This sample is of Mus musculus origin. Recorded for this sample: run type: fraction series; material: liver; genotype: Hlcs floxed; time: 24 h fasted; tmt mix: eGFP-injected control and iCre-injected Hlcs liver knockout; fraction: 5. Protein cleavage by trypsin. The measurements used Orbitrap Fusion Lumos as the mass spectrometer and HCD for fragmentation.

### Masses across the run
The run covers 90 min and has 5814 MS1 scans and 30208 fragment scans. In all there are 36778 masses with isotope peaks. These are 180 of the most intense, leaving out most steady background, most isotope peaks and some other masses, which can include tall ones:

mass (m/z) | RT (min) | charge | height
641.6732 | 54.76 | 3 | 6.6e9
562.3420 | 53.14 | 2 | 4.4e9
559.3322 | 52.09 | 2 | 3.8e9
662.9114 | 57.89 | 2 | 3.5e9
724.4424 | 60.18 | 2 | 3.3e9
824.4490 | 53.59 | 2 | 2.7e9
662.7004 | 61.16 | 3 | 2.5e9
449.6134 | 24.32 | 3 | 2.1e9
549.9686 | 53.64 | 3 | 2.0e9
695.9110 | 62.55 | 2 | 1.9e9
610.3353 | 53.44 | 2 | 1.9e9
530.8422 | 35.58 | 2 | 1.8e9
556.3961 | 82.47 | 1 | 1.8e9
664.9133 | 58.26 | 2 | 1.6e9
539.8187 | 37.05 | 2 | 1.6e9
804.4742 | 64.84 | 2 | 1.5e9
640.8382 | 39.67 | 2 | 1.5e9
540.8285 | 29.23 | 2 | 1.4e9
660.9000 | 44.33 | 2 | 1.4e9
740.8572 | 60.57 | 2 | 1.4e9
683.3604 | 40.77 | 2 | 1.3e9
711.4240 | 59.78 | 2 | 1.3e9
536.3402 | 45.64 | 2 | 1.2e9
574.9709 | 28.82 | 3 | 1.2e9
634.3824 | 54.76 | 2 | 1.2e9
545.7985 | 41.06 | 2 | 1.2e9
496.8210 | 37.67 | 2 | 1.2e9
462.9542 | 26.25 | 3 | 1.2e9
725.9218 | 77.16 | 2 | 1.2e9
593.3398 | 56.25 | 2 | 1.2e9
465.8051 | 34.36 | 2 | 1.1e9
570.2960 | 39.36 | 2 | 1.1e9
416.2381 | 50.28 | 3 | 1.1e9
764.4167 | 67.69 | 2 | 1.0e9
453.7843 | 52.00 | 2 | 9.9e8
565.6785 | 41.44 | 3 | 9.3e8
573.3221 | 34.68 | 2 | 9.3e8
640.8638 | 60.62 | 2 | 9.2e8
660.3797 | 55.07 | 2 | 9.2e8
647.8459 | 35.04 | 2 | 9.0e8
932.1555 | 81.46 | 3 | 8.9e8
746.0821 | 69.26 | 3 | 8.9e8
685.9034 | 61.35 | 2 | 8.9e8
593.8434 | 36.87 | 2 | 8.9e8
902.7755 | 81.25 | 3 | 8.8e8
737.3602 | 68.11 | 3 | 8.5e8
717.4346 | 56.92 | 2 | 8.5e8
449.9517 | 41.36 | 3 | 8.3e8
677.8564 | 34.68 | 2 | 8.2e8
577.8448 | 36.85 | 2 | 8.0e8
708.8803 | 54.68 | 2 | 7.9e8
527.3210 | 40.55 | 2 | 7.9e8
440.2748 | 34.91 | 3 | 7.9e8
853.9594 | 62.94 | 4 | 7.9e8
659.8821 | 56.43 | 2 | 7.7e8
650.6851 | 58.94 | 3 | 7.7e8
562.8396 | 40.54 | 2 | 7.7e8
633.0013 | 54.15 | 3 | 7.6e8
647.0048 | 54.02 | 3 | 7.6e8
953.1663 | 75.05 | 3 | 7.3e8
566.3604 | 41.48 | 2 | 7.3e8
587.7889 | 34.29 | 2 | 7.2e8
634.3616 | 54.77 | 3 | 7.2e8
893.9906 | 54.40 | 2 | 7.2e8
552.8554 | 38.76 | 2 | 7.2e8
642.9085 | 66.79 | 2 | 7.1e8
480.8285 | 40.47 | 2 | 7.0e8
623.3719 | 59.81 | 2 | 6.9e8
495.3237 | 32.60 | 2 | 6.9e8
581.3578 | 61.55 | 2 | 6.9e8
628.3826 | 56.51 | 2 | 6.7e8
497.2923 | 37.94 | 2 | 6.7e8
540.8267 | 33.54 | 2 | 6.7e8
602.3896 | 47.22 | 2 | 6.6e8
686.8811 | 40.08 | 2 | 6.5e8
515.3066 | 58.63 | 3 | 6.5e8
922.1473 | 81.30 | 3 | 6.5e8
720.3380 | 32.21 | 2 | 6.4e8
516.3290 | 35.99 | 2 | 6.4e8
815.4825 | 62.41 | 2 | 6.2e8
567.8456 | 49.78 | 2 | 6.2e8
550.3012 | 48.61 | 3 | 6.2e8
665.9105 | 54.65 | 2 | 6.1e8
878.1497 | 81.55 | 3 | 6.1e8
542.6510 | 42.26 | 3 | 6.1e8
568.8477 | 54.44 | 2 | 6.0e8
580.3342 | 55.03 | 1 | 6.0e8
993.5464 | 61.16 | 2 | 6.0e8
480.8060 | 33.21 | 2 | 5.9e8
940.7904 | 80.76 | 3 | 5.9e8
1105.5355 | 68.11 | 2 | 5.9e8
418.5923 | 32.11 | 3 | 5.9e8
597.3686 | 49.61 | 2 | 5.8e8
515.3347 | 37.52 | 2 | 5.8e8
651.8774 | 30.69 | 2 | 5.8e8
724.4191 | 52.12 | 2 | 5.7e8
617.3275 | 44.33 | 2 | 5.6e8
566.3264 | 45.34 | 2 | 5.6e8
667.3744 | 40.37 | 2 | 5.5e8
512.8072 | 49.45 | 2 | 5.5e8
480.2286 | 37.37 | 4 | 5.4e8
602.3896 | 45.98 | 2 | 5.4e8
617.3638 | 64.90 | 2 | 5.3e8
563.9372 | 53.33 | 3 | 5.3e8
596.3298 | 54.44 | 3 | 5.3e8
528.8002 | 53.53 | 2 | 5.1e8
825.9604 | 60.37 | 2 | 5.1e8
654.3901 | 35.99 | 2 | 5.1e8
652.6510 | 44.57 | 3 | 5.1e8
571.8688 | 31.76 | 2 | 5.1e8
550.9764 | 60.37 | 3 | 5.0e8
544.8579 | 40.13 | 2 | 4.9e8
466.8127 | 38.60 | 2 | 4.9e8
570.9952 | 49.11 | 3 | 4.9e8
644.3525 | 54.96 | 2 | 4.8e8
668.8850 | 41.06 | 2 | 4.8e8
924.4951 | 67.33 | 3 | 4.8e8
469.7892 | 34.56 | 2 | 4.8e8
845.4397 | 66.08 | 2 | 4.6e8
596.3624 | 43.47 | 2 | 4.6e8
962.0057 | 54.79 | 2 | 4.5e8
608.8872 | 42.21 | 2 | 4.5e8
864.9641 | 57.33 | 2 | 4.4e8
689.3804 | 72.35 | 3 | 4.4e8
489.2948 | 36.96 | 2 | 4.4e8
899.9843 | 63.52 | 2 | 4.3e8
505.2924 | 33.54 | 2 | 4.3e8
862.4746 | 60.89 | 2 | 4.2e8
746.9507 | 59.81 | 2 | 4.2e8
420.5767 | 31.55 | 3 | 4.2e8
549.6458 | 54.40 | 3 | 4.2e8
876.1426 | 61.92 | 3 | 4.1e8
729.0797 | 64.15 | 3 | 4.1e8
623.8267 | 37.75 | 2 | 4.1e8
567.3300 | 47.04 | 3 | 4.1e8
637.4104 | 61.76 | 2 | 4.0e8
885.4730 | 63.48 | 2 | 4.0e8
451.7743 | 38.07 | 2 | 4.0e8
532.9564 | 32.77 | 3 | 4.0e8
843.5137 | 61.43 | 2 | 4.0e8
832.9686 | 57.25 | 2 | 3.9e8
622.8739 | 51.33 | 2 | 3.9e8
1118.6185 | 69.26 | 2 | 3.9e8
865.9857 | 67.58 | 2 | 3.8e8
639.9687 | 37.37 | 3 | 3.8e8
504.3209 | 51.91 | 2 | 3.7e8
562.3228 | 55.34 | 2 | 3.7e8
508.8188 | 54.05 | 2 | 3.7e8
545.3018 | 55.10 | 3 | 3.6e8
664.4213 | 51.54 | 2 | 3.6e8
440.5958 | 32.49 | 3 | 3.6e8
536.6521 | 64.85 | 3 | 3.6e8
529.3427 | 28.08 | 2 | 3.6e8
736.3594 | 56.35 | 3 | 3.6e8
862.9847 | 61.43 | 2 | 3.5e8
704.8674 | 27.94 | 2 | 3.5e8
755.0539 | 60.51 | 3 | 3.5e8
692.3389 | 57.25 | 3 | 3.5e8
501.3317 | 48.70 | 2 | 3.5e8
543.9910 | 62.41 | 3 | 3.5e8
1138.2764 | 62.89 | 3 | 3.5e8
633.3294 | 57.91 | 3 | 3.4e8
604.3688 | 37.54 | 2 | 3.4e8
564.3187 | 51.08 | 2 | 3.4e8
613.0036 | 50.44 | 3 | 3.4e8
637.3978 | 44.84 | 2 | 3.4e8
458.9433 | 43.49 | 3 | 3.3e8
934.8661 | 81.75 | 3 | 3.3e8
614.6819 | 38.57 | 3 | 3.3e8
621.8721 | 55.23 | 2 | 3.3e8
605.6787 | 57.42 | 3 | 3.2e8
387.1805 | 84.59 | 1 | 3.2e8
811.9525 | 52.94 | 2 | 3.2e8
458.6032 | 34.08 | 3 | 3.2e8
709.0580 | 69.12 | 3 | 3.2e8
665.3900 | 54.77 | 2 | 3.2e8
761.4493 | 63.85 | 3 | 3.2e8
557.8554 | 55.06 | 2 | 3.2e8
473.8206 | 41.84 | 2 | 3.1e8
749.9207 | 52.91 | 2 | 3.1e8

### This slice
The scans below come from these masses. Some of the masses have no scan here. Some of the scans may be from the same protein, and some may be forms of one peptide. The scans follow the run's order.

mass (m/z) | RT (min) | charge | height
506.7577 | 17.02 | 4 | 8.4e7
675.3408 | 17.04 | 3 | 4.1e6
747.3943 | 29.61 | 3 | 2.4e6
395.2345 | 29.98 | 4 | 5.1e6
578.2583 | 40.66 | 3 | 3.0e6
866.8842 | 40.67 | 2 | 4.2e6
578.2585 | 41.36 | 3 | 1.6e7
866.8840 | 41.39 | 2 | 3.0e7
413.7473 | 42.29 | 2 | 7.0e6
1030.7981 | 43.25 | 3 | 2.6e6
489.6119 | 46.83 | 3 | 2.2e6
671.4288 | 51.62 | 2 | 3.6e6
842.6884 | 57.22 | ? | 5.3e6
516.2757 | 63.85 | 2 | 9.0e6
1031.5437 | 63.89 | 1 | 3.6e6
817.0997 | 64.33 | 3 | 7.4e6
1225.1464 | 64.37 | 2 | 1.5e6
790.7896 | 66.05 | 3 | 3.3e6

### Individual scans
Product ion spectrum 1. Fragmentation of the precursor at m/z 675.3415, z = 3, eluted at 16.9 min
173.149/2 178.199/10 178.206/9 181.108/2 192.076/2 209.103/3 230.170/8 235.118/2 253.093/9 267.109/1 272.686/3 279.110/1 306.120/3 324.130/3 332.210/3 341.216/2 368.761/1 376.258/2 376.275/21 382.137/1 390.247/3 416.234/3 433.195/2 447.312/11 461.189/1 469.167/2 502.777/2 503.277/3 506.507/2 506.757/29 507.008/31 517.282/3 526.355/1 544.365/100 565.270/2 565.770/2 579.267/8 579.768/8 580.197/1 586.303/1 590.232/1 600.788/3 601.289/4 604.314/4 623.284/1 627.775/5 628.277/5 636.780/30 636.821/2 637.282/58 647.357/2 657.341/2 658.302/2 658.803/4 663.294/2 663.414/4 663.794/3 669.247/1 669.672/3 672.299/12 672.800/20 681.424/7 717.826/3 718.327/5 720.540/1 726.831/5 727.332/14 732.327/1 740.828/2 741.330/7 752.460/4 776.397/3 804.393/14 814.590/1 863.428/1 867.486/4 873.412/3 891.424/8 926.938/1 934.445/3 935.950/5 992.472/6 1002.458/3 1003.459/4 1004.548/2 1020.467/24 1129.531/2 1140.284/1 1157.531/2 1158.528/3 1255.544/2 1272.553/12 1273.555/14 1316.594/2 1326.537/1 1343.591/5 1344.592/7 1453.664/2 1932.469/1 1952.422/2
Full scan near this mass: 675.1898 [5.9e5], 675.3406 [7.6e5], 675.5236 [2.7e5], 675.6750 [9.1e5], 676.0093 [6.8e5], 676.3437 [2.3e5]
Top hit: [TMT6plex]-GETSAESEHDAHPAK[TMT6plex], 99%
Source protein: Na(+)/H(+) exchange regulatory cofactor NHE-RF3 (Pdzk1, Q9JIL4)
Annotation: 181.11 = AH-28 internal, 209.10 = AH internal, 230.17 = tag ion, 235.12 = HP internal, 253.09 = HD internal, 267.11 = EH internal, 272.69 = y3^2, 324.13 = HDA internal, 341.22 = y4^2, 376.28 = y1, 382.14 = EHD internal, 416.23 = b2, 447.31 = y2, 461.19 = HDAH internal, 469.17 = SEHD internal, 502.78 = y7^2, 517.28 = b3, 526.36 = y3-18, 544.37 = y3, 579.27 = b9^2, 579.77 = b9^2 iso1, 586.30 = b4-18, 604.31 = b4, 627.78 = b10-18^2, 628.28 = b10-18^2 iso1, 636.78 = b10^2, 657.34 = b5-18, 663.29 = b11-18^2, 663.41 = y4-18, 672.30 = b11^2, 672.80 = b11^2 iso1, 681.42 = y4, 740.83 = b12^2, 752.46 = y5, 776.40 = a6, 804.39 = b6, 863.43 = a7, 867.49 = y6, 873.41 = b7-18, 891.42 = b7, 992.47 = a8, 1002.46 = b8-18, 1003.46 = b8-18 iso1, 1004.55 = y7, 1020.47 = b8, 1129.53 = a9, 1157.53 = b9, 1158.53 = b9 iso1, 1272.55 = b10, 1273.56 = b10 iso1, 1343.59 = b11, 1344.59 = b11 iso1

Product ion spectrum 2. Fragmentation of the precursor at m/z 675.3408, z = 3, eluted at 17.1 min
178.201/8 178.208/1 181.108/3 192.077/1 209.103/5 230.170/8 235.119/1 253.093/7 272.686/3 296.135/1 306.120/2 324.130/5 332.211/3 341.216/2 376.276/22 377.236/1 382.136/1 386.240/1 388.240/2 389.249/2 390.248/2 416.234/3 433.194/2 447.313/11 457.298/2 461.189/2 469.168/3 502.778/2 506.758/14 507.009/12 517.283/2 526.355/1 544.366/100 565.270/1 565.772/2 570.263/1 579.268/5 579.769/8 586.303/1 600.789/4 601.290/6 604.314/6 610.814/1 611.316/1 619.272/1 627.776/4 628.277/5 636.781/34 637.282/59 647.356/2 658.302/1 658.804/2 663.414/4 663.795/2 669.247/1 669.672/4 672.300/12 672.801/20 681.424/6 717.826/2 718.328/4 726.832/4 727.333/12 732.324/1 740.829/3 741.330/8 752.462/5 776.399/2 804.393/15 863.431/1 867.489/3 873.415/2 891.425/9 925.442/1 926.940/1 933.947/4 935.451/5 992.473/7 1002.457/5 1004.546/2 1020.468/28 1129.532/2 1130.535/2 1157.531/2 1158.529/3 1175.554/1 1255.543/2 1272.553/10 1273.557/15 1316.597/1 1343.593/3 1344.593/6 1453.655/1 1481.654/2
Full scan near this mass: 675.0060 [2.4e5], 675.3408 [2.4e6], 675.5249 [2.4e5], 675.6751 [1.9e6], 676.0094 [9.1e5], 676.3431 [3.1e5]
The same precursor as scan 1 and at about the same time. Recurring here: that scan's y3, y3^2, y4, y4^2, y5, y6, y7 and y7^2.
Top hit: [TMT6plex]-GETSAESEHDAHPAK[TMT6plex], 99%
Source protein: Na(+)/H(+) exchange regulatory cofactor NHE-RF3 (Pdzk1, Q9JIL4)
Annotation: 181.11 = AH-28 internal, 209.10 = AH internal, 230.17 = tag ion, 235.12 = HP internal, 253.09 = HD internal, 272.69 = y3^2, 324.13 = HDA internal, 341.22 = y4^2, 376.28 = y1, 382.14 = EHD internal, 388.24 = a2, 416.23 = b2, 447.31 = y2, 461.19 = HDAH internal, 469.17 = SEHD internal, 502.78 = y7^2, 517.28 = b3, 526.36 = y3-18, 544.37 = y3, 570.26 = b9-18^2, 579.27 = b9^2, 586.30 = b4-18, 604.31 = b4, 610.81 = y9^2, 611.32 = y9^2 iso1, 627.78 = b10-18^2, 628.28 = b10-18^2 iso1, 636.78 = b10^2, 663.41 = y4-18, 669.67 = precursor-17^3, 672.30 = b11^2, 681.42 = y4, 740.83 = b12^2, 752.46 = y5, 776.40 = a6, 804.39 = b6, 863.43 = a7, 867.49 = y6, 873.42 = b7-18, 891.43 = b7, 992.47 = a8, 1002.46 = b8-18, 1004.55 = y7, 1020.47 = b8, 1129.53 = a9, 1130.54 = a9 iso1, 1157.53 = b9, 1158.53 = b9 iso1, 1272.55 = b10, 1273.56 = b10 iso1, 1343.59 = b11

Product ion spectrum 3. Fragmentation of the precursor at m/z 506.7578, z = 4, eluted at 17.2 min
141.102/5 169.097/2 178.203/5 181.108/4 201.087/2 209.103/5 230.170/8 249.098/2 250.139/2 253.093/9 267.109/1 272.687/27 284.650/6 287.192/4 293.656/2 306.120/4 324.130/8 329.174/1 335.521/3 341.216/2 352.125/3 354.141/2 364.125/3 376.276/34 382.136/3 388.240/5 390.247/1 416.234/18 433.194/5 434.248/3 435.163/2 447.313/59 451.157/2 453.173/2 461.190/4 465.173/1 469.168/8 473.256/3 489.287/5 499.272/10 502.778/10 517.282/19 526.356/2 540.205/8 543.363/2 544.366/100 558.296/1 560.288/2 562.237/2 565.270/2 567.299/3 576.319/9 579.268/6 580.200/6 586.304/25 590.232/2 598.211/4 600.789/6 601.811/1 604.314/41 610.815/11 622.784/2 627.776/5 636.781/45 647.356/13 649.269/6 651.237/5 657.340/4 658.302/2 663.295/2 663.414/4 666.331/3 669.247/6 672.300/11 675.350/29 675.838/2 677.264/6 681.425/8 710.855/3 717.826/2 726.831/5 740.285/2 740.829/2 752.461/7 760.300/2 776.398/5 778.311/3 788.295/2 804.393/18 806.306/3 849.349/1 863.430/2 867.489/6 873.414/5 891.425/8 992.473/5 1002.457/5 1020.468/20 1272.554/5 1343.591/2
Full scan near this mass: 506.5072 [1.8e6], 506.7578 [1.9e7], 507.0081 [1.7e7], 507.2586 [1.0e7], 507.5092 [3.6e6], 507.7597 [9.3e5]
Same neutral mass as scan 1, in a different charge state and at about the same time. Shared peaks include scan 1's y2, y3, y3^2, y4, y4^2, y5, y6 and y7^2.
Top hit: [TMT6plex]-GETSAESEHDAHPAK[TMT6plex], 99%
Source protein: Na(+)/H(+) exchange regulatory cofactor NHE-RF3 (Pdzk1, Q9JIL4)
Annotation: 141.10 = PA-28 internal, 169.10 = PA internal, 181.11 = AH-28 internal, 201.09 = AE internal, 209.10 = AH internal, 230.17 = tag ion, 249.10 = EH-18 internal, 253.09 = HD internal, 267.11 = EH internal, 272.69 = y3^2, 287.19 = b1, 324.13 = HDA internal, 335.52 = y7^3, 341.22 = y4^2, 354.14 = SEH internal, 364.13 = EHD-18 internal, 376.28 = y1, 382.14 = EHD internal, 388.24 = a2, 416.23 = b2, 434.25 = y6^2, 447.31 = y2, 453.17 = EHDA internal, 461.19 = HDAH internal, 469.17 = SEHD internal, 489.29 = a3, 499.27 = b3-18, 502.78 = y7^2, 517.28 = b3, 526.36 = y3-18, 544.37 = y3, 558.30 = y8-18^2, 567.30 = y8^2, 576.32 = a4, 579.27 = b9^2, 586.30 = b4-18, 601.81 = y9-18^2, 604.31 = b4, 610.82 = y9^2, 627.78 = b10-18^2, 636.78 = b10^2, 647.36 = a5, 657.34 = b5-18, 663.30 = b11-18^2, 663.41 = y4-18, 666.33 = y10-18^2, 672.30 = b11^2, 675.35 = b5, 681.43 = y4, 710.86 = y11^2, 740.83 = b12^2, 752.46 = y5, 776.40 = a6, 804.39 = b6, 863.43 = a7, 867.49 = y6, 873.41 = b7-18, 891.43 = b7, 992.47 = a8, 1002.46 = b8-18, 1020.47 = b8, 1272.55 = b10, 1343.59 = b11

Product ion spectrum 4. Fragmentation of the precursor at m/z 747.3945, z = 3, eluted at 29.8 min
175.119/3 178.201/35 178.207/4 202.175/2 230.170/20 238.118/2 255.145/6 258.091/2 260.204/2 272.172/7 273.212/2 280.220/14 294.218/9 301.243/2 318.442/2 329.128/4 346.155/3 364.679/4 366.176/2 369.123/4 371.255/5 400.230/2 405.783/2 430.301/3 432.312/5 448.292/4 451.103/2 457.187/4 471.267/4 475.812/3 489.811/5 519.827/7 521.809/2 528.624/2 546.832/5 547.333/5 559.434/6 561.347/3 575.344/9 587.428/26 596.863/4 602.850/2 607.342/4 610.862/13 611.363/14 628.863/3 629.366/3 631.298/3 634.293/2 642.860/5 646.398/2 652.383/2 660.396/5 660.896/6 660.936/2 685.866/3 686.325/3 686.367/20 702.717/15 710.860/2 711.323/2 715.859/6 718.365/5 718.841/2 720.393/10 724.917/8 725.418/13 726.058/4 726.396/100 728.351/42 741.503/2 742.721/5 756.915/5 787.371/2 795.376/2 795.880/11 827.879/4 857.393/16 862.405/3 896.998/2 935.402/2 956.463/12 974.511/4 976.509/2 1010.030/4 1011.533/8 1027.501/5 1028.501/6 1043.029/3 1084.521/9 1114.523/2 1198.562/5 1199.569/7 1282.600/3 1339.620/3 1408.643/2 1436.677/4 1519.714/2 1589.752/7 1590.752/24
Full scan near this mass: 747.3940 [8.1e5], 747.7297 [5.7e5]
Top hit: [TMT6plex]-K[TMT6plex]PGPGM[Oxidation]NGAVEPC[Carbamidomethyl]AQPR, 99%
Source protein: Na(+)/H(+) exchange regulatory cofactor NHE-RF3 (Pdzk1, Q9JIL4)
Annotation: 175.12 = y1, 230.17 = tag ion, 255.15 = y2-17, 272.17 = y2, 294.22 = b1^2, 329.13 = PC[Carbamidomethyl]A internal, 364.68 = y6^2, 371.26 = b3^2, 400.23 = y3, 448.29 = b5^2, 457.19 = PC[Carbamidomethyl]AQ internal, 471.27 = y4, 521.81 = b6^2, 559.43 = a1, 587.43 = b1, 607.34 = b8^2, 631.30 = y5, 642.86 = b9^2, 711.32 = y6-17, 726.06 = precursor-64^3, 728.35 = y6, 741.50 = b3, 756.92 = b11^2, 857.39 = y7, 956.46 = y8, 1027.50 = y9, 1028.50 = y9 iso1, 1084.52 = y10, 1198.56 = y11, 1199.57 = y11 iso1, 1589.75 = y16-64

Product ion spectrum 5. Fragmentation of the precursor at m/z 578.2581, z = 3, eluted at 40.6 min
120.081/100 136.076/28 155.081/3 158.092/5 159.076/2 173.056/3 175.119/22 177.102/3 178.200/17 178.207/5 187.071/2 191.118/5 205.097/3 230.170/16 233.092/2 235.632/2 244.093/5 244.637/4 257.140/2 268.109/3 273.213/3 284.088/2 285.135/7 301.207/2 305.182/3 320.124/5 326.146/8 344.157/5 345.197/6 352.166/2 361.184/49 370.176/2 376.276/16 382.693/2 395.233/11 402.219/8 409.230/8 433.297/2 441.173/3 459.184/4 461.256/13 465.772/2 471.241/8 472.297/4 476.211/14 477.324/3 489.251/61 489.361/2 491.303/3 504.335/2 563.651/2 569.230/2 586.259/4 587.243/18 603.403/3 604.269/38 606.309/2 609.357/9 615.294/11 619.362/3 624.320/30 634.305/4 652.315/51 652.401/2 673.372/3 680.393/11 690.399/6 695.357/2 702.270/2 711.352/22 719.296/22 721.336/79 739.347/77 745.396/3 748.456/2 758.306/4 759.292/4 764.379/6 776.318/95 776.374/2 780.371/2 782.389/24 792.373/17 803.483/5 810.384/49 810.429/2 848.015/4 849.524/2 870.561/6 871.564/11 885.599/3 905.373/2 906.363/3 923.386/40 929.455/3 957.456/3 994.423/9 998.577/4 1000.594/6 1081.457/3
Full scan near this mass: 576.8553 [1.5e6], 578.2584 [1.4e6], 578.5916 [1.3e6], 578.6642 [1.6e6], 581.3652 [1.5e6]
Top hit: [TMT6plex]-DGSYSAFGDQN[Deamidated]GER, 99%
Source protein: Murinoglobulin-1 (Mug1, P28665) (or a close relative)
Annotation: 120.08 = imm F, 136.08 = imm Y, 158.09 = y1-17, 159.08 = SA internal, 173.06 = GD internal, 175.12 = y1, 177.10 = FG-28 internal, 187.07 = GE internal, 205.10 = FG internal, 230.17 = tag ion, 244.09 = DQ internal, 320.12 = FGD internal, 344.16 = y3-17, 345.20 = b1, 361.18 = y3, 402.22 = b2, 459.18 = y4-17, 461.26 = a3, 471.24 = b3-18, 476.21 = y4, 489.25 = b3, 586.26 = y5-18, 587.24 = y5-17, 604.27 = y5, 624.32 = a4, 634.31 = b4-18, 652.32 = b4, 702.27 = y6-17, 711.35 = a5, 719.30 = y6, 721.34 = b5-18, 739.35 = b5, 758.31 = y7-18, 759.29 = y7-17, 776.32 = y7, 782.39 = a6, 792.37 = b6-18, 810.38 = b6, 905.37 = y8-18, 906.36 = y8-17, 923.39 = y8, 929.46 = a7, 957.46 = b7, 994.42 = y9, 1081.46 = y10

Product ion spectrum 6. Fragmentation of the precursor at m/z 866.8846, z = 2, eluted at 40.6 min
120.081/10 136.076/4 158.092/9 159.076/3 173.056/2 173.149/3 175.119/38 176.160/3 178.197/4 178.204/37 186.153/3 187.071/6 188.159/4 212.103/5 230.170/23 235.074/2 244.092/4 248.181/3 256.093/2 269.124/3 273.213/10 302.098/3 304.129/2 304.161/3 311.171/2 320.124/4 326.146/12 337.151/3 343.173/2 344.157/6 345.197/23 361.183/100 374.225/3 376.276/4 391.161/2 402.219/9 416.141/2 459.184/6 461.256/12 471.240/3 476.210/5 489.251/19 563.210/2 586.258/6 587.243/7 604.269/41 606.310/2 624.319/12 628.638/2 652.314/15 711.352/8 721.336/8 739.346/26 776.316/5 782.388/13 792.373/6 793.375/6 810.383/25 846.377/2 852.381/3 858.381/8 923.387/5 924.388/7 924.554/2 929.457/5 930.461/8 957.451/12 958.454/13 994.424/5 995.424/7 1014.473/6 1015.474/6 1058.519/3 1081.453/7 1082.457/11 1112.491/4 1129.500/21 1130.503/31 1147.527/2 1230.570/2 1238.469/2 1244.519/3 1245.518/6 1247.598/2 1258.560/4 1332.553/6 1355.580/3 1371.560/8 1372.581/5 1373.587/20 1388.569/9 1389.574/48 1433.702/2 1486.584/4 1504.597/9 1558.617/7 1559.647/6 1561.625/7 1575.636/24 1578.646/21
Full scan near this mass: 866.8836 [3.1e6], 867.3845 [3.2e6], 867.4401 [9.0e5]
The same neutral mass as scan 5, at another charge and at about the same time. The peaks in common include scan 5's y1, y3, y4, y5, y7, y8, y9 and y10.
Top hit: [TMT6plex]-DGSYSAFGDQN[Deamidated]GER, 99%
Source protein: Murinoglobulin-1 (Mug1, P28665) (or a close relative)
Annotation: 120.08 = imm F, 136.08 = imm Y, 158.09 = y1-17, 159.08 = SA internal, 173.06 = GD internal, 175.12 = y1, 187.07 = GE internal, 230.17 = tag ion, 244.09 = DQ internal, 302.10 = N[Deamidated]GE internal, 304.16 = y2, 320.12 = FGD internal, 343.17 = y3-18, 344.16 = y3-17, 345.20 = b1, 361.18 = y3, 374.23 = a2, 391.16 = AFGD internal, 402.22 = b2, 416.14 = GDQN[Deamidated] internal, 459.18 = y4-17, 461.26 = a3, 471.24 = b3-18, 476.21 = y4, 489.25 = b3, 586.26 = y5-18, 587.24 = y5-17, 604.27 = y5, 624.32 = a4, 652.31 = b4, 711.35 = a5, 721.34 = b5-18, 739.35 = b5, 776.32 = y7, 782.39 = a6, 792.37 = b6-18, 793.38 = b6-18 iso1, 810.38 = b6, 923.39 = y8, 929.46 = a7, 957.45 = b7, 958.45 = b7 iso1, 994.42 = y9, 1014.47 = b8, 1015.47 = b8 iso1, 1081.45 = y10, 1129.50 = b9, 1244.52 = y11, 1372.58 = b11, 1388.57 = y13

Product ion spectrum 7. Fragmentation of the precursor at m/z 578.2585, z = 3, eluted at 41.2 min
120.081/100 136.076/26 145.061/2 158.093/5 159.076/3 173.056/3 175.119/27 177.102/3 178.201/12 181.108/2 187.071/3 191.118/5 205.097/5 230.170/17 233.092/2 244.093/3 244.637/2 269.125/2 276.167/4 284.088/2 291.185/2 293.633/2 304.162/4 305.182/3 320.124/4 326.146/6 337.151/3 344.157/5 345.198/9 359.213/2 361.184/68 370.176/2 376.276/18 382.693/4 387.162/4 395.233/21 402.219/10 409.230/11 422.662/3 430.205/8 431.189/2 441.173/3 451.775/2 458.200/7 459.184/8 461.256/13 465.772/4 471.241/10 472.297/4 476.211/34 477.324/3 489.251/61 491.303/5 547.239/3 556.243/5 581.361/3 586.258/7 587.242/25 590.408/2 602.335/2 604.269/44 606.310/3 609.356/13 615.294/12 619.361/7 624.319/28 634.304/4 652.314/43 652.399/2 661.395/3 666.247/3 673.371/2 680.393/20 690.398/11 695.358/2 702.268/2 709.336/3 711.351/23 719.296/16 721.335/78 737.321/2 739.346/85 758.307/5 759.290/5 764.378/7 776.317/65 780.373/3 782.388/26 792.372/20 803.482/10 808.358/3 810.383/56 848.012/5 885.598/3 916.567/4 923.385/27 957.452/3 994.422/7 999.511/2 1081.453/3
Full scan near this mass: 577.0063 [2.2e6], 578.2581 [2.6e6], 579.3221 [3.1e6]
The same neutral mass as scan 6, at another charge. Shared peaks include that scan's y2, y3, y4, y5, y7, y8, y9 and y10.
Top hit: [TMT6plex]-DGSYSAFGDQN[Deamidated]GER, 99%
Source protein: Murinoglobulin-1 (Mug1, P28665) (or a close relative)
Annotation: 120.08 = imm F, 136.08 = imm Y, 145.06 = GS internal, 158.09 = y1-17, 159.08 = SA internal, 173.06 = GD internal, 175.12 = y1, 177.10 = FG-28 internal, 187.07 = GE internal, 205.10 = FG internal, 230.17 = tag ion, 244.09 = DQ internal, 293.63 = y5-18^2, 304.16 = y2, 320.12 = FGD internal, 344.16 = y3-17, 345.20 = b1, 361.18 = y3, 402.22 = b2, 458.20 = y4-18, 459.18 = y4-17, 461.26 = a3, 471.24 = b3-18, 476.21 = y4, 489.25 = b3, 586.26 = y5-18, 587.24 = y5-17, 604.27 = y5, 624.32 = a4, 634.30 = b4-18, 652.31 = b4, 702.27 = y6-17, 711.35 = a5, 719.30 = y6, 721.34 = b5-18, 739.35 = b5, 758.31 = y7-18, 759.29 = y7-17, 776.32 = y7, 782.39 = a6, 792.37 = b6-18, 810.38 = b6, 923.39 = y8, 957.45 = b7, 994.42 = y9, 1081.45 = y10

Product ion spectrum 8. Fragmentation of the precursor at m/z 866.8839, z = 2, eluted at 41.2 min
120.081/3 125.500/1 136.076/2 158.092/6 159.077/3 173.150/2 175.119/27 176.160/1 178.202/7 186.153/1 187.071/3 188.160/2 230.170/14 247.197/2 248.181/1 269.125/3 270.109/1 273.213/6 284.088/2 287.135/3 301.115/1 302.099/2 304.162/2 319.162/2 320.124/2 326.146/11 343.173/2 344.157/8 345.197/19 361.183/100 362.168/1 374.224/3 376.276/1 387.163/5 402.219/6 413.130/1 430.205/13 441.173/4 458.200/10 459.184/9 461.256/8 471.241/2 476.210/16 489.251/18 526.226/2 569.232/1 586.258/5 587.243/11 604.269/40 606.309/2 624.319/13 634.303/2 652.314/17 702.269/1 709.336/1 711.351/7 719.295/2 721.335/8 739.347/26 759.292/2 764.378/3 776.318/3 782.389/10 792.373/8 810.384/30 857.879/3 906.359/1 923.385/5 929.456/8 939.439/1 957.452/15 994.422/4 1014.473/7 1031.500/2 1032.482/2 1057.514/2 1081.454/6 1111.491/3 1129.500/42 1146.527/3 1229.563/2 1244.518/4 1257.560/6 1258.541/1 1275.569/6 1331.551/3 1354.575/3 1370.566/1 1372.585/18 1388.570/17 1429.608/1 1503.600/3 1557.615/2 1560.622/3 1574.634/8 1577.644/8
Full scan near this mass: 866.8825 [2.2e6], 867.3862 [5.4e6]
The same neutral mass as scan 7, at another charge and at about the same time. The peaks in common include that scan's y3, y4, y5, y6, y7, y8, y9 and y10.
Top hit: [TMT6plex]-DGSYSAFGDQN[Deamidated]GER, 99%
Source protein: Murinoglobulin-1 (Mug1, P28665) (or a close relative)
Annotation: 120.08 = imm F, 136.08 = imm Y, 158.09 = y1-17, 159.08 = SA internal, 175.12 = y1, 187.07 = GE internal, 230.17 = tag ion, 284.09 = N[Deamidated]GE-18 internal, 287.14 = y2-17, 301.12 = GDQ internal, 302.10 = N[Deamidated]GE internal, 304.16 = y2, 320.12 = FGD internal, 343.17 = y3-18, 344.16 = y3-17, 345.20 = b1, 361.18 = y3, 374.22 = a2, 402.22 = b2, 458.20 = y4-18, 459.18 = y4-17, 461.26 = a3, 471.24 = b3-18, 476.21 = y4, 489.25 = b3, 586.26 = y5-18, 587.24 = y5-17, 604.27 = y5, 624.32 = a4, 634.30 = b4-18, 652.31 = b4, 702.27 = y6-17, 711.35 = a5, 719.30 = y6, 721.34 = b5-18, 739.35 = b5, 759.29 = y7-17, 776.32 = y7, 782.39 = a6, 792.37 = b6-18, 810.38 = b6, 857.88 = precursor-18^2, 906.36 = y8-17, 923.39 = y8, 929.46 = a7, 939.44 = b7-18, 957.45 = b7, 994.42 = y9, 1014.47 = b8, 1081.45 = y10, 1111.49 = b9-18, 1129.50 = b9, 1229.56 = a10, 1244.52 = y11, 1257.56 = b10, 1331.55 = y12, 1354.58 = b11-18, 1370.57 = y13-18, 1372.59 = b11, 1388.57 = y13, 1429.61 = b12

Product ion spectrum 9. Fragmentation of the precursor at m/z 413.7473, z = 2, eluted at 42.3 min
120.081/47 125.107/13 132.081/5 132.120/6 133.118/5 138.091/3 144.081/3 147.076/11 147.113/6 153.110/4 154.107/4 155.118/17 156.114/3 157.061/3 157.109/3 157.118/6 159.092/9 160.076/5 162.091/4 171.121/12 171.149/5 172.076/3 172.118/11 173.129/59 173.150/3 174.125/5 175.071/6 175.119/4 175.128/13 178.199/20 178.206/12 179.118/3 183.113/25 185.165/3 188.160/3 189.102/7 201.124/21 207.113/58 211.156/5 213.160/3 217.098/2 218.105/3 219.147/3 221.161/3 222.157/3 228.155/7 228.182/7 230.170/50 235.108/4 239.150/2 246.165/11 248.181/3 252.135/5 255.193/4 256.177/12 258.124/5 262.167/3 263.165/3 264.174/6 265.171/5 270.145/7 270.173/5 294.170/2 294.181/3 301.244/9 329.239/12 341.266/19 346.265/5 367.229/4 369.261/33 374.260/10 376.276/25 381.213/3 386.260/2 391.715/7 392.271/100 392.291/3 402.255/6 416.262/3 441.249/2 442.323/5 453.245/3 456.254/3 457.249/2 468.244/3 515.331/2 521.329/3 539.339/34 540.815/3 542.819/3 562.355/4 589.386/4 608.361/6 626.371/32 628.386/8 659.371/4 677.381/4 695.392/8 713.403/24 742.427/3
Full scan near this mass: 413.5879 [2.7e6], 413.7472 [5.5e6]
Top hit: none found

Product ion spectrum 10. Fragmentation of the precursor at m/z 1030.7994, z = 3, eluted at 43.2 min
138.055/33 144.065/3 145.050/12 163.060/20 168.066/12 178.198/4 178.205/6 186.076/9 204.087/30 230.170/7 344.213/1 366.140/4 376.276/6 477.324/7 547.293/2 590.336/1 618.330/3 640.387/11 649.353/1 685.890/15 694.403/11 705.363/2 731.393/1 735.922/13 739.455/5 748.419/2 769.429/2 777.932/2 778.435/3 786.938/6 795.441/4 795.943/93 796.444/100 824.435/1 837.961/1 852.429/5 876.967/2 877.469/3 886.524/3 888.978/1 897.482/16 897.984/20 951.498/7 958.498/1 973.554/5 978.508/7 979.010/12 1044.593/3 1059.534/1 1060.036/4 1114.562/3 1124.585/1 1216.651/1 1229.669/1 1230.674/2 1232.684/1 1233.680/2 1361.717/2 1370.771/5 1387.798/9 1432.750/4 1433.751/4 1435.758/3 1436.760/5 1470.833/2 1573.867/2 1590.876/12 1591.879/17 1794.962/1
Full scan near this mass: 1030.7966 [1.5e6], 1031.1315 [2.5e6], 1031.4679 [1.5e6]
Top hit: [TMT6plex]-N[Glycan:HexNAc2Hex8]ASFVYTK[TMT6plex], 90%
Source protein: Murinoglobulin-1 (Mug1, P28665)
Annotation: 138.06 = HexNAc fragment oxonium, 144.07 = HexNAc fragment oxonium, 168.07 = HexNAc-2H2O oxonium, 186.08 = HexNAc-H2O oxonium, 204.09 = HexNAc oxonium, 230.17 = tag ion, 344.21 = b1, 366.14 = HexHexNAc oxonium, 376.28 = y1, 477.32 = y2, 640.39 = y3, 649.35 = b4, 694.40 = Y0^2, 731.39 = b5-17, 739.46 = y4, 748.42 = b5, 795.94 = Y1^2, 796.44 = Y1^2 iso1, 886.52 = y5, 897.48 = Y2^2, 897.98 = Y2^2 iso1, 973.55 = y6, 978.51 = Y3^2, 979.01 = Y3^2 iso1, 1044.59 = y7, 1059.53 = Y4^2, 1387.80 = Y0, 1590.88 = Y1, 1591.88 = Y1 iso1

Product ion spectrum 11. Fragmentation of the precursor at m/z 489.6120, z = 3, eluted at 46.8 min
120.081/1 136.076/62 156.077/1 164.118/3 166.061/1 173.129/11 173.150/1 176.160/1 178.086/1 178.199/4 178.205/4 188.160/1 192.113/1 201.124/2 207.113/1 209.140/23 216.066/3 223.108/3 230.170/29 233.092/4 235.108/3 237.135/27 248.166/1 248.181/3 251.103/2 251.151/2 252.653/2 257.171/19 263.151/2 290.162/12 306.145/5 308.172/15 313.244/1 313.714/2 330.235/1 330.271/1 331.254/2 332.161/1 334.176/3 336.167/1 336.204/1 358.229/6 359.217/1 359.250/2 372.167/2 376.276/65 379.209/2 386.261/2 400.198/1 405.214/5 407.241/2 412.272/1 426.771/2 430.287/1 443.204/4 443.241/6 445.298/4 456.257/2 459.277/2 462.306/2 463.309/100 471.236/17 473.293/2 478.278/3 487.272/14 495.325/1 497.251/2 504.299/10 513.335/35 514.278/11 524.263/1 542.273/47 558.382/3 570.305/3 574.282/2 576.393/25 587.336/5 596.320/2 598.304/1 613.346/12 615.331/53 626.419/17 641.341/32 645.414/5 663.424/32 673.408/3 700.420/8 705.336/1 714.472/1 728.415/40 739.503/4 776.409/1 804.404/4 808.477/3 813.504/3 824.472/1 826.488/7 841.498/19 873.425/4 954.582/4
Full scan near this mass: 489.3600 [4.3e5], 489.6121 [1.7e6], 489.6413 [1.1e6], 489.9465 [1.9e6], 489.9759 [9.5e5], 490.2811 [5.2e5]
Top hit: HVAYAVYSLSK[TMT6plex], 99%
Source protein: Murinoglobulin-1 (Mug1, P28665) (or a close relative)
Annotation: 136.08 = imm Y, 173.13 = SL-28 internal, 201.12 = SL internal, 207.11 = AY-28 internal, 209.14 = a2, 223.11 = YS-28 internal, 230.17 = tag ion, 233.09 = YS-18 internal, 235.11 = AY internal, 237.14 = b2, 251.10 = YS internal, 290.16 = b3-18, 306.15 = AYA internal, 308.17 = b3, 334.18 = VAY internal, 359.25 = y1-17, 376.28 = y1, 405.21 = VAYA internal, 443.24 = a4, 445.30 = y2-18, 463.31 = y2, 471.24 = b4, 514.28 = a5, 524.26 = b5-18, 542.27 = b5, 558.38 = y3-18, 576.39 = y3, 613.35 = a6, 641.34 = b6, 645.41 = y4-18, 663.42 = y4, 776.41 = a7, 804.40 = b7, 808.48 = y5-18, 826.49 = y5, 873.43 = b8-18

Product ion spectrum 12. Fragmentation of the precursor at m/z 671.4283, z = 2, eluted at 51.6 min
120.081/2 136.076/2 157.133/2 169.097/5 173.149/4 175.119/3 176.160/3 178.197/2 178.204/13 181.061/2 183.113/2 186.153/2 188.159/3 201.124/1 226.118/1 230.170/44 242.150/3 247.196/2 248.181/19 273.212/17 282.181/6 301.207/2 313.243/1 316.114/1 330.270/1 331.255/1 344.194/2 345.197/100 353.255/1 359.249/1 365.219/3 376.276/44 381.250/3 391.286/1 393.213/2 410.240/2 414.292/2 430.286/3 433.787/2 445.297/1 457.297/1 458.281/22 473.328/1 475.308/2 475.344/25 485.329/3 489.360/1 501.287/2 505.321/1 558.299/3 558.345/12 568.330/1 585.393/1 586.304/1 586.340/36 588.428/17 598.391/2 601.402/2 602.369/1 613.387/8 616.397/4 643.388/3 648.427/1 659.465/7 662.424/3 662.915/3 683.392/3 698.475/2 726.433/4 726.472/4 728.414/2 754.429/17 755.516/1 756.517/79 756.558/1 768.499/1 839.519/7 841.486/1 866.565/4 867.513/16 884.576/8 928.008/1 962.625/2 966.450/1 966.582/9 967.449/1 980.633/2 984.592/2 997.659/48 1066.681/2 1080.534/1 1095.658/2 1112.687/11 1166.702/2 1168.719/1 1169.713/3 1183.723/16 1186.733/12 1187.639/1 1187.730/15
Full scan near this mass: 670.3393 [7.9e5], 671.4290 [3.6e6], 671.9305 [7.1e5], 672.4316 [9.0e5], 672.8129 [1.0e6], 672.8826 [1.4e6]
Top hit: [TMT6plex]-N[Deamidated]LQPAIVK[TMT6plex], 99%
Source protein: Murinoglobulin-1 (Mug1, P28665) (or a close relative)
Annotation: 169.10 = PA internal, 226.12 = QP internal, 230.17 = tag ion, 242.15 = LQ internal, 282.18 = PAI internal, 345.20 = b1, 359.25 = y1-17, 376.28 = y1, 381.25 = PAIV internal, 410.24 = LQPA internal, 430.29 = a2, 458.28 = b2, 475.34 = y2, 558.35 = a3, 568.33 = b3-18, 586.34 = b3, 588.43 = y3, 659.47 = y4, 662.42 = precursor-18^2, 662.92 = precursor-17^2, 683.39 = b4, 726.43 = a5, 754.43 = b5, 756.52 = y5, 839.52 = a6, 867.51 = b6, 884.58 = y6, 966.58 = b7, 980.63 = y7-17, 997.66 = y7

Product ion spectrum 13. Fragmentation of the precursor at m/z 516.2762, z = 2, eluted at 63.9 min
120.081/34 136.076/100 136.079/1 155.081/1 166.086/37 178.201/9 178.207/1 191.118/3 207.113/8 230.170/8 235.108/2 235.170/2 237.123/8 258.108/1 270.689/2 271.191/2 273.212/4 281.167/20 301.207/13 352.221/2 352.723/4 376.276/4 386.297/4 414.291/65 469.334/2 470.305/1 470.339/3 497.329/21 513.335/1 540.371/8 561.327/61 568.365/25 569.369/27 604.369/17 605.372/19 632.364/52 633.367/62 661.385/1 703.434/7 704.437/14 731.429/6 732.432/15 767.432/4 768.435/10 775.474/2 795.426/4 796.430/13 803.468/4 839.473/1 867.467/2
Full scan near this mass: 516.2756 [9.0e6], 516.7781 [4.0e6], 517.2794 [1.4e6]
Top hit: [TMT6plex]-ALM[Oxidation]AYAF, 99%
Source protein: Murinoglobulin-1 (Mug1, P28665) (or a close relative)
Annotation: 120.08 = imm F, 136.08 = imm Y, 166.09 = y1, 207.11 = AY-28 internal, 230.17 = tag ion, 235.11 = AY internal, 237.12 = y2, 273.21 = a1, 301.21 = b1, 386.30 = a2, 414.29 = b2, 497.33 = b3-64, 561.33 = b3, 568.37 = b4-64, 604.37 = a4, 632.36 = b4, 731.43 = b5-64, 767.43 = a5, 795.43 = b5

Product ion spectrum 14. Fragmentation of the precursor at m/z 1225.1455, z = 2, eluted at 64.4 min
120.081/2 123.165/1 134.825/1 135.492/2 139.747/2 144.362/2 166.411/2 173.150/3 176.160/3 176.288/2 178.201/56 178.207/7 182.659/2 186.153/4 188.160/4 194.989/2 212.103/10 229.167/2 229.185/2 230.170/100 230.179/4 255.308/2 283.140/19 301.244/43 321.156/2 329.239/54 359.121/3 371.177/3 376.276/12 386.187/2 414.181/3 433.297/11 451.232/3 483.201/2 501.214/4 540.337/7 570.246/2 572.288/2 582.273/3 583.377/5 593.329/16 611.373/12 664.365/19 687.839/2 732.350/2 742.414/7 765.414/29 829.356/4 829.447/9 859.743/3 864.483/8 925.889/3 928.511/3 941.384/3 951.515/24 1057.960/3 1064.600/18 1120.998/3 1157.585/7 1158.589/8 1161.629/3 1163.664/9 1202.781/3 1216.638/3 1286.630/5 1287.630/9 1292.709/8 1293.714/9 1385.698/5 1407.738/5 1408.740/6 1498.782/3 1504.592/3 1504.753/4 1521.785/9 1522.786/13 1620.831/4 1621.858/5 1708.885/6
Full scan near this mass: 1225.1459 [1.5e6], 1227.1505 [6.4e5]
Top hit: [TMT6plex]-VPNAMSVNDEVLSVTAC[Carbamidomethyl]GK[TMT6plex], 99%
Source protein: Murinoglobulin-1 (Mug1, P28665)
Annotation: 212.10 = PN internal, 230.17 = tag ion, 283.14 = PNA internal, 301.24 = a1, 329.24 = b1, 359.12 = NDE internal, 376.28 = y1, 414.18 = PNAM internal, 433.30 = y2, 501.21 = PNAMS internal, 540.34 = b3, 583.38 = a4, 593.33 = y3, 611.37 = b4, 664.37 = y4, 742.41 = b5, 765.41 = y5, 829.45 = b6, 864.48 = y6, 928.51 = b7, 951.52 = y7, 1064.60 = y8, 1157.59 = b9, 1158.59 = b9 iso1, 1163.66 = y9, 1216.64 = precursor-17^2, 1286.63 = b10, 1292.71 = y10, 1293.71 = y10 iso1, 1385.70 = b11, 1407.74 = y11, 1408.74 = y11 iso1, 1498.78 = b12, 1504.75 = y12-17, 1521.79 = y12, 1522.79 = y12 iso1

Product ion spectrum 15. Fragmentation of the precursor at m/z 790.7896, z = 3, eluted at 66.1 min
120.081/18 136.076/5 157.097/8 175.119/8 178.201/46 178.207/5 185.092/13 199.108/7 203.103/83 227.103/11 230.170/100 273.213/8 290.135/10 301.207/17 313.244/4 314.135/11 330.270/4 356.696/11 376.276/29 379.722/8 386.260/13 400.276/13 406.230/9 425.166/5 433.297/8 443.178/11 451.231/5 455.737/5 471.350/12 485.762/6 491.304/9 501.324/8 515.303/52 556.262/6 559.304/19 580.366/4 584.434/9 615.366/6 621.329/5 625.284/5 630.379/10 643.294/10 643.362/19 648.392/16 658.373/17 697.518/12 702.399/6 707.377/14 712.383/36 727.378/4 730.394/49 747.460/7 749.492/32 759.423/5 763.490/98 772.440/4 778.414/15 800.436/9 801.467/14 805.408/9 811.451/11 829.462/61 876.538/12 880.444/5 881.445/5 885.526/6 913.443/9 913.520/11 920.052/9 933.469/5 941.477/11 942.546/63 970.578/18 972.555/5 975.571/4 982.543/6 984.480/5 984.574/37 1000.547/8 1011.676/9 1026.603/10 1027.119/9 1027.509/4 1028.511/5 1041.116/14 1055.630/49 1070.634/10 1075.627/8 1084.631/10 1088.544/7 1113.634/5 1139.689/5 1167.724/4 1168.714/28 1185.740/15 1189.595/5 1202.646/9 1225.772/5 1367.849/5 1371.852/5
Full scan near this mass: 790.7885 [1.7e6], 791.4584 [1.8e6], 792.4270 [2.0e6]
Top hit: [TMT6plex]-AVDQSVLLLK[TMT6plex]PESELSPS, 99%
Source protein: Murinoglobulin-1 (Mug1, P28665)
Annotation: 185.09 = y2-18, 199.11 = PE-28 internal, 203.10 = y2, 227.10 = PE internal, 230.17 = tag ion, 273.21 = a1, 290.14 = y3, 301.21 = b1, 314.14 = PES internal, 400.28 = b2, 443.18 = PESE internal, 471.35 = LK[TMT6plex] internal, 515.30 = b3, 556.26 = PESEL internal, 584.43 = LLK[TMT6plex] internal, 615.37 = a4, 643.29 = PESELS internal, 643.36 = b4, 658.37 = y10^2, 697.52 = LLLK[TMT6plex] internal, 702.40 = a5, 712.38 = b5-18, 730.39 = b5, 763.49 = b10^2, 801.47 = a6, 811.45 = b6-18, 829.46 = b6, 876.54 = b12^2, 920.05 = b13^2, 942.55 = b7, 975.57 = b14-18^2, 984.57 = b14^2, 1041.12 = b15^2, 1055.63 = b8, 1075.63 = b16-18^2, 1084.63 = b16^2, 1168.71 = b9, 1202.65 = y9

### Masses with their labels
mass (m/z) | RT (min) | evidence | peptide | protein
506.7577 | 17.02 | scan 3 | [TMT6plex]-GETSAESEHDAHPAK[TMT6plex] | Pdzk1
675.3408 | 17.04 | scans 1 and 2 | [TMT6plex]-GETSAESEHDAHPAK[TMT6plex] | Pdzk1
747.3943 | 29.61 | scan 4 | [TMT6plex]-K[TMT6plex]PGPGM[Oxidation]NGAVEPC[Carbamidomethyl]AQPR | Pdzk1
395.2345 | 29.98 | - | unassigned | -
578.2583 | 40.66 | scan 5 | [TMT6plex]-DGSYSAFGDQN[Deamidated]GER | Mug1 (or a close relative)
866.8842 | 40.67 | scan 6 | [TMT6plex]-DGSYSAFGDQN[Deamidated]GER | Mug1 (or a close relative)
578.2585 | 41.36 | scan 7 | [TMT6plex]-DGSYSAFGDQN[Deamidated]GER | Mug1 (or a close relative)
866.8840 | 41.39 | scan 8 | [TMT6plex]-DGSYSAFGDQN[Deamidated]GER | Mug1 (or a close relative)
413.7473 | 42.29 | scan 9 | unassigned | -
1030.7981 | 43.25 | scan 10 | [TMT6plex]-N[Glycan:HexNAc2Hex8]ASFVYTK[TMT6plex] | Mug1
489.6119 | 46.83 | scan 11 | HVAYAVYSLSK[TMT6plex] | Mug1 (or a close relative)
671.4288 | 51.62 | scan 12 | [TMT6plex]-N[Deamidated]LQPAIVK[TMT6plex] | Mug1 (or a close relative)
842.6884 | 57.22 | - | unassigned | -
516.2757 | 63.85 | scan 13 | [TMT6plex]-ALM[Oxidation]AYAF | Mug1 (or a close relative)
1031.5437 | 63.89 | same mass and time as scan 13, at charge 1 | [TMT6plex]-ALM[Oxidation]AYAF | Mug1 (or a close relative)
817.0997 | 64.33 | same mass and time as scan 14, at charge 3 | [TMT6plex]-VPNAMSVNDEVLSVTAC[Carbamidomethyl]GK[TMT6plex] | Mug1
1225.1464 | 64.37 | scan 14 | [TMT6plex]-VPNAMSVNDEVLSVTAC[Carbamidomethyl]GK[TMT6plex] | Mug1
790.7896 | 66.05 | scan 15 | [TMT6plex]-AVDQSVLLLK[TMT6plex]PESELSPS | Mug1

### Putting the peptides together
- Scans 1, 2, 3 and 4: 2 peptides of Na(+)/H(+) exchange regulatory cofactor NHE-RF3 (Pdzk1, Q9JIL4). These scans cover residues 118-134 and 486-500 of its 519 residues.
- Scans 5, 6, 7, 8, 10, 11, 12, 13, 14 and 15: 7 peptides of Murinoglobulin-1 (Mug1, P28665). These scans cover residues 235-253, 436-446, 591-608, 1024-1037, 1142-1156 and 1443-1450 of its 1476 residues. 4 of the peptides could also come from a close relative.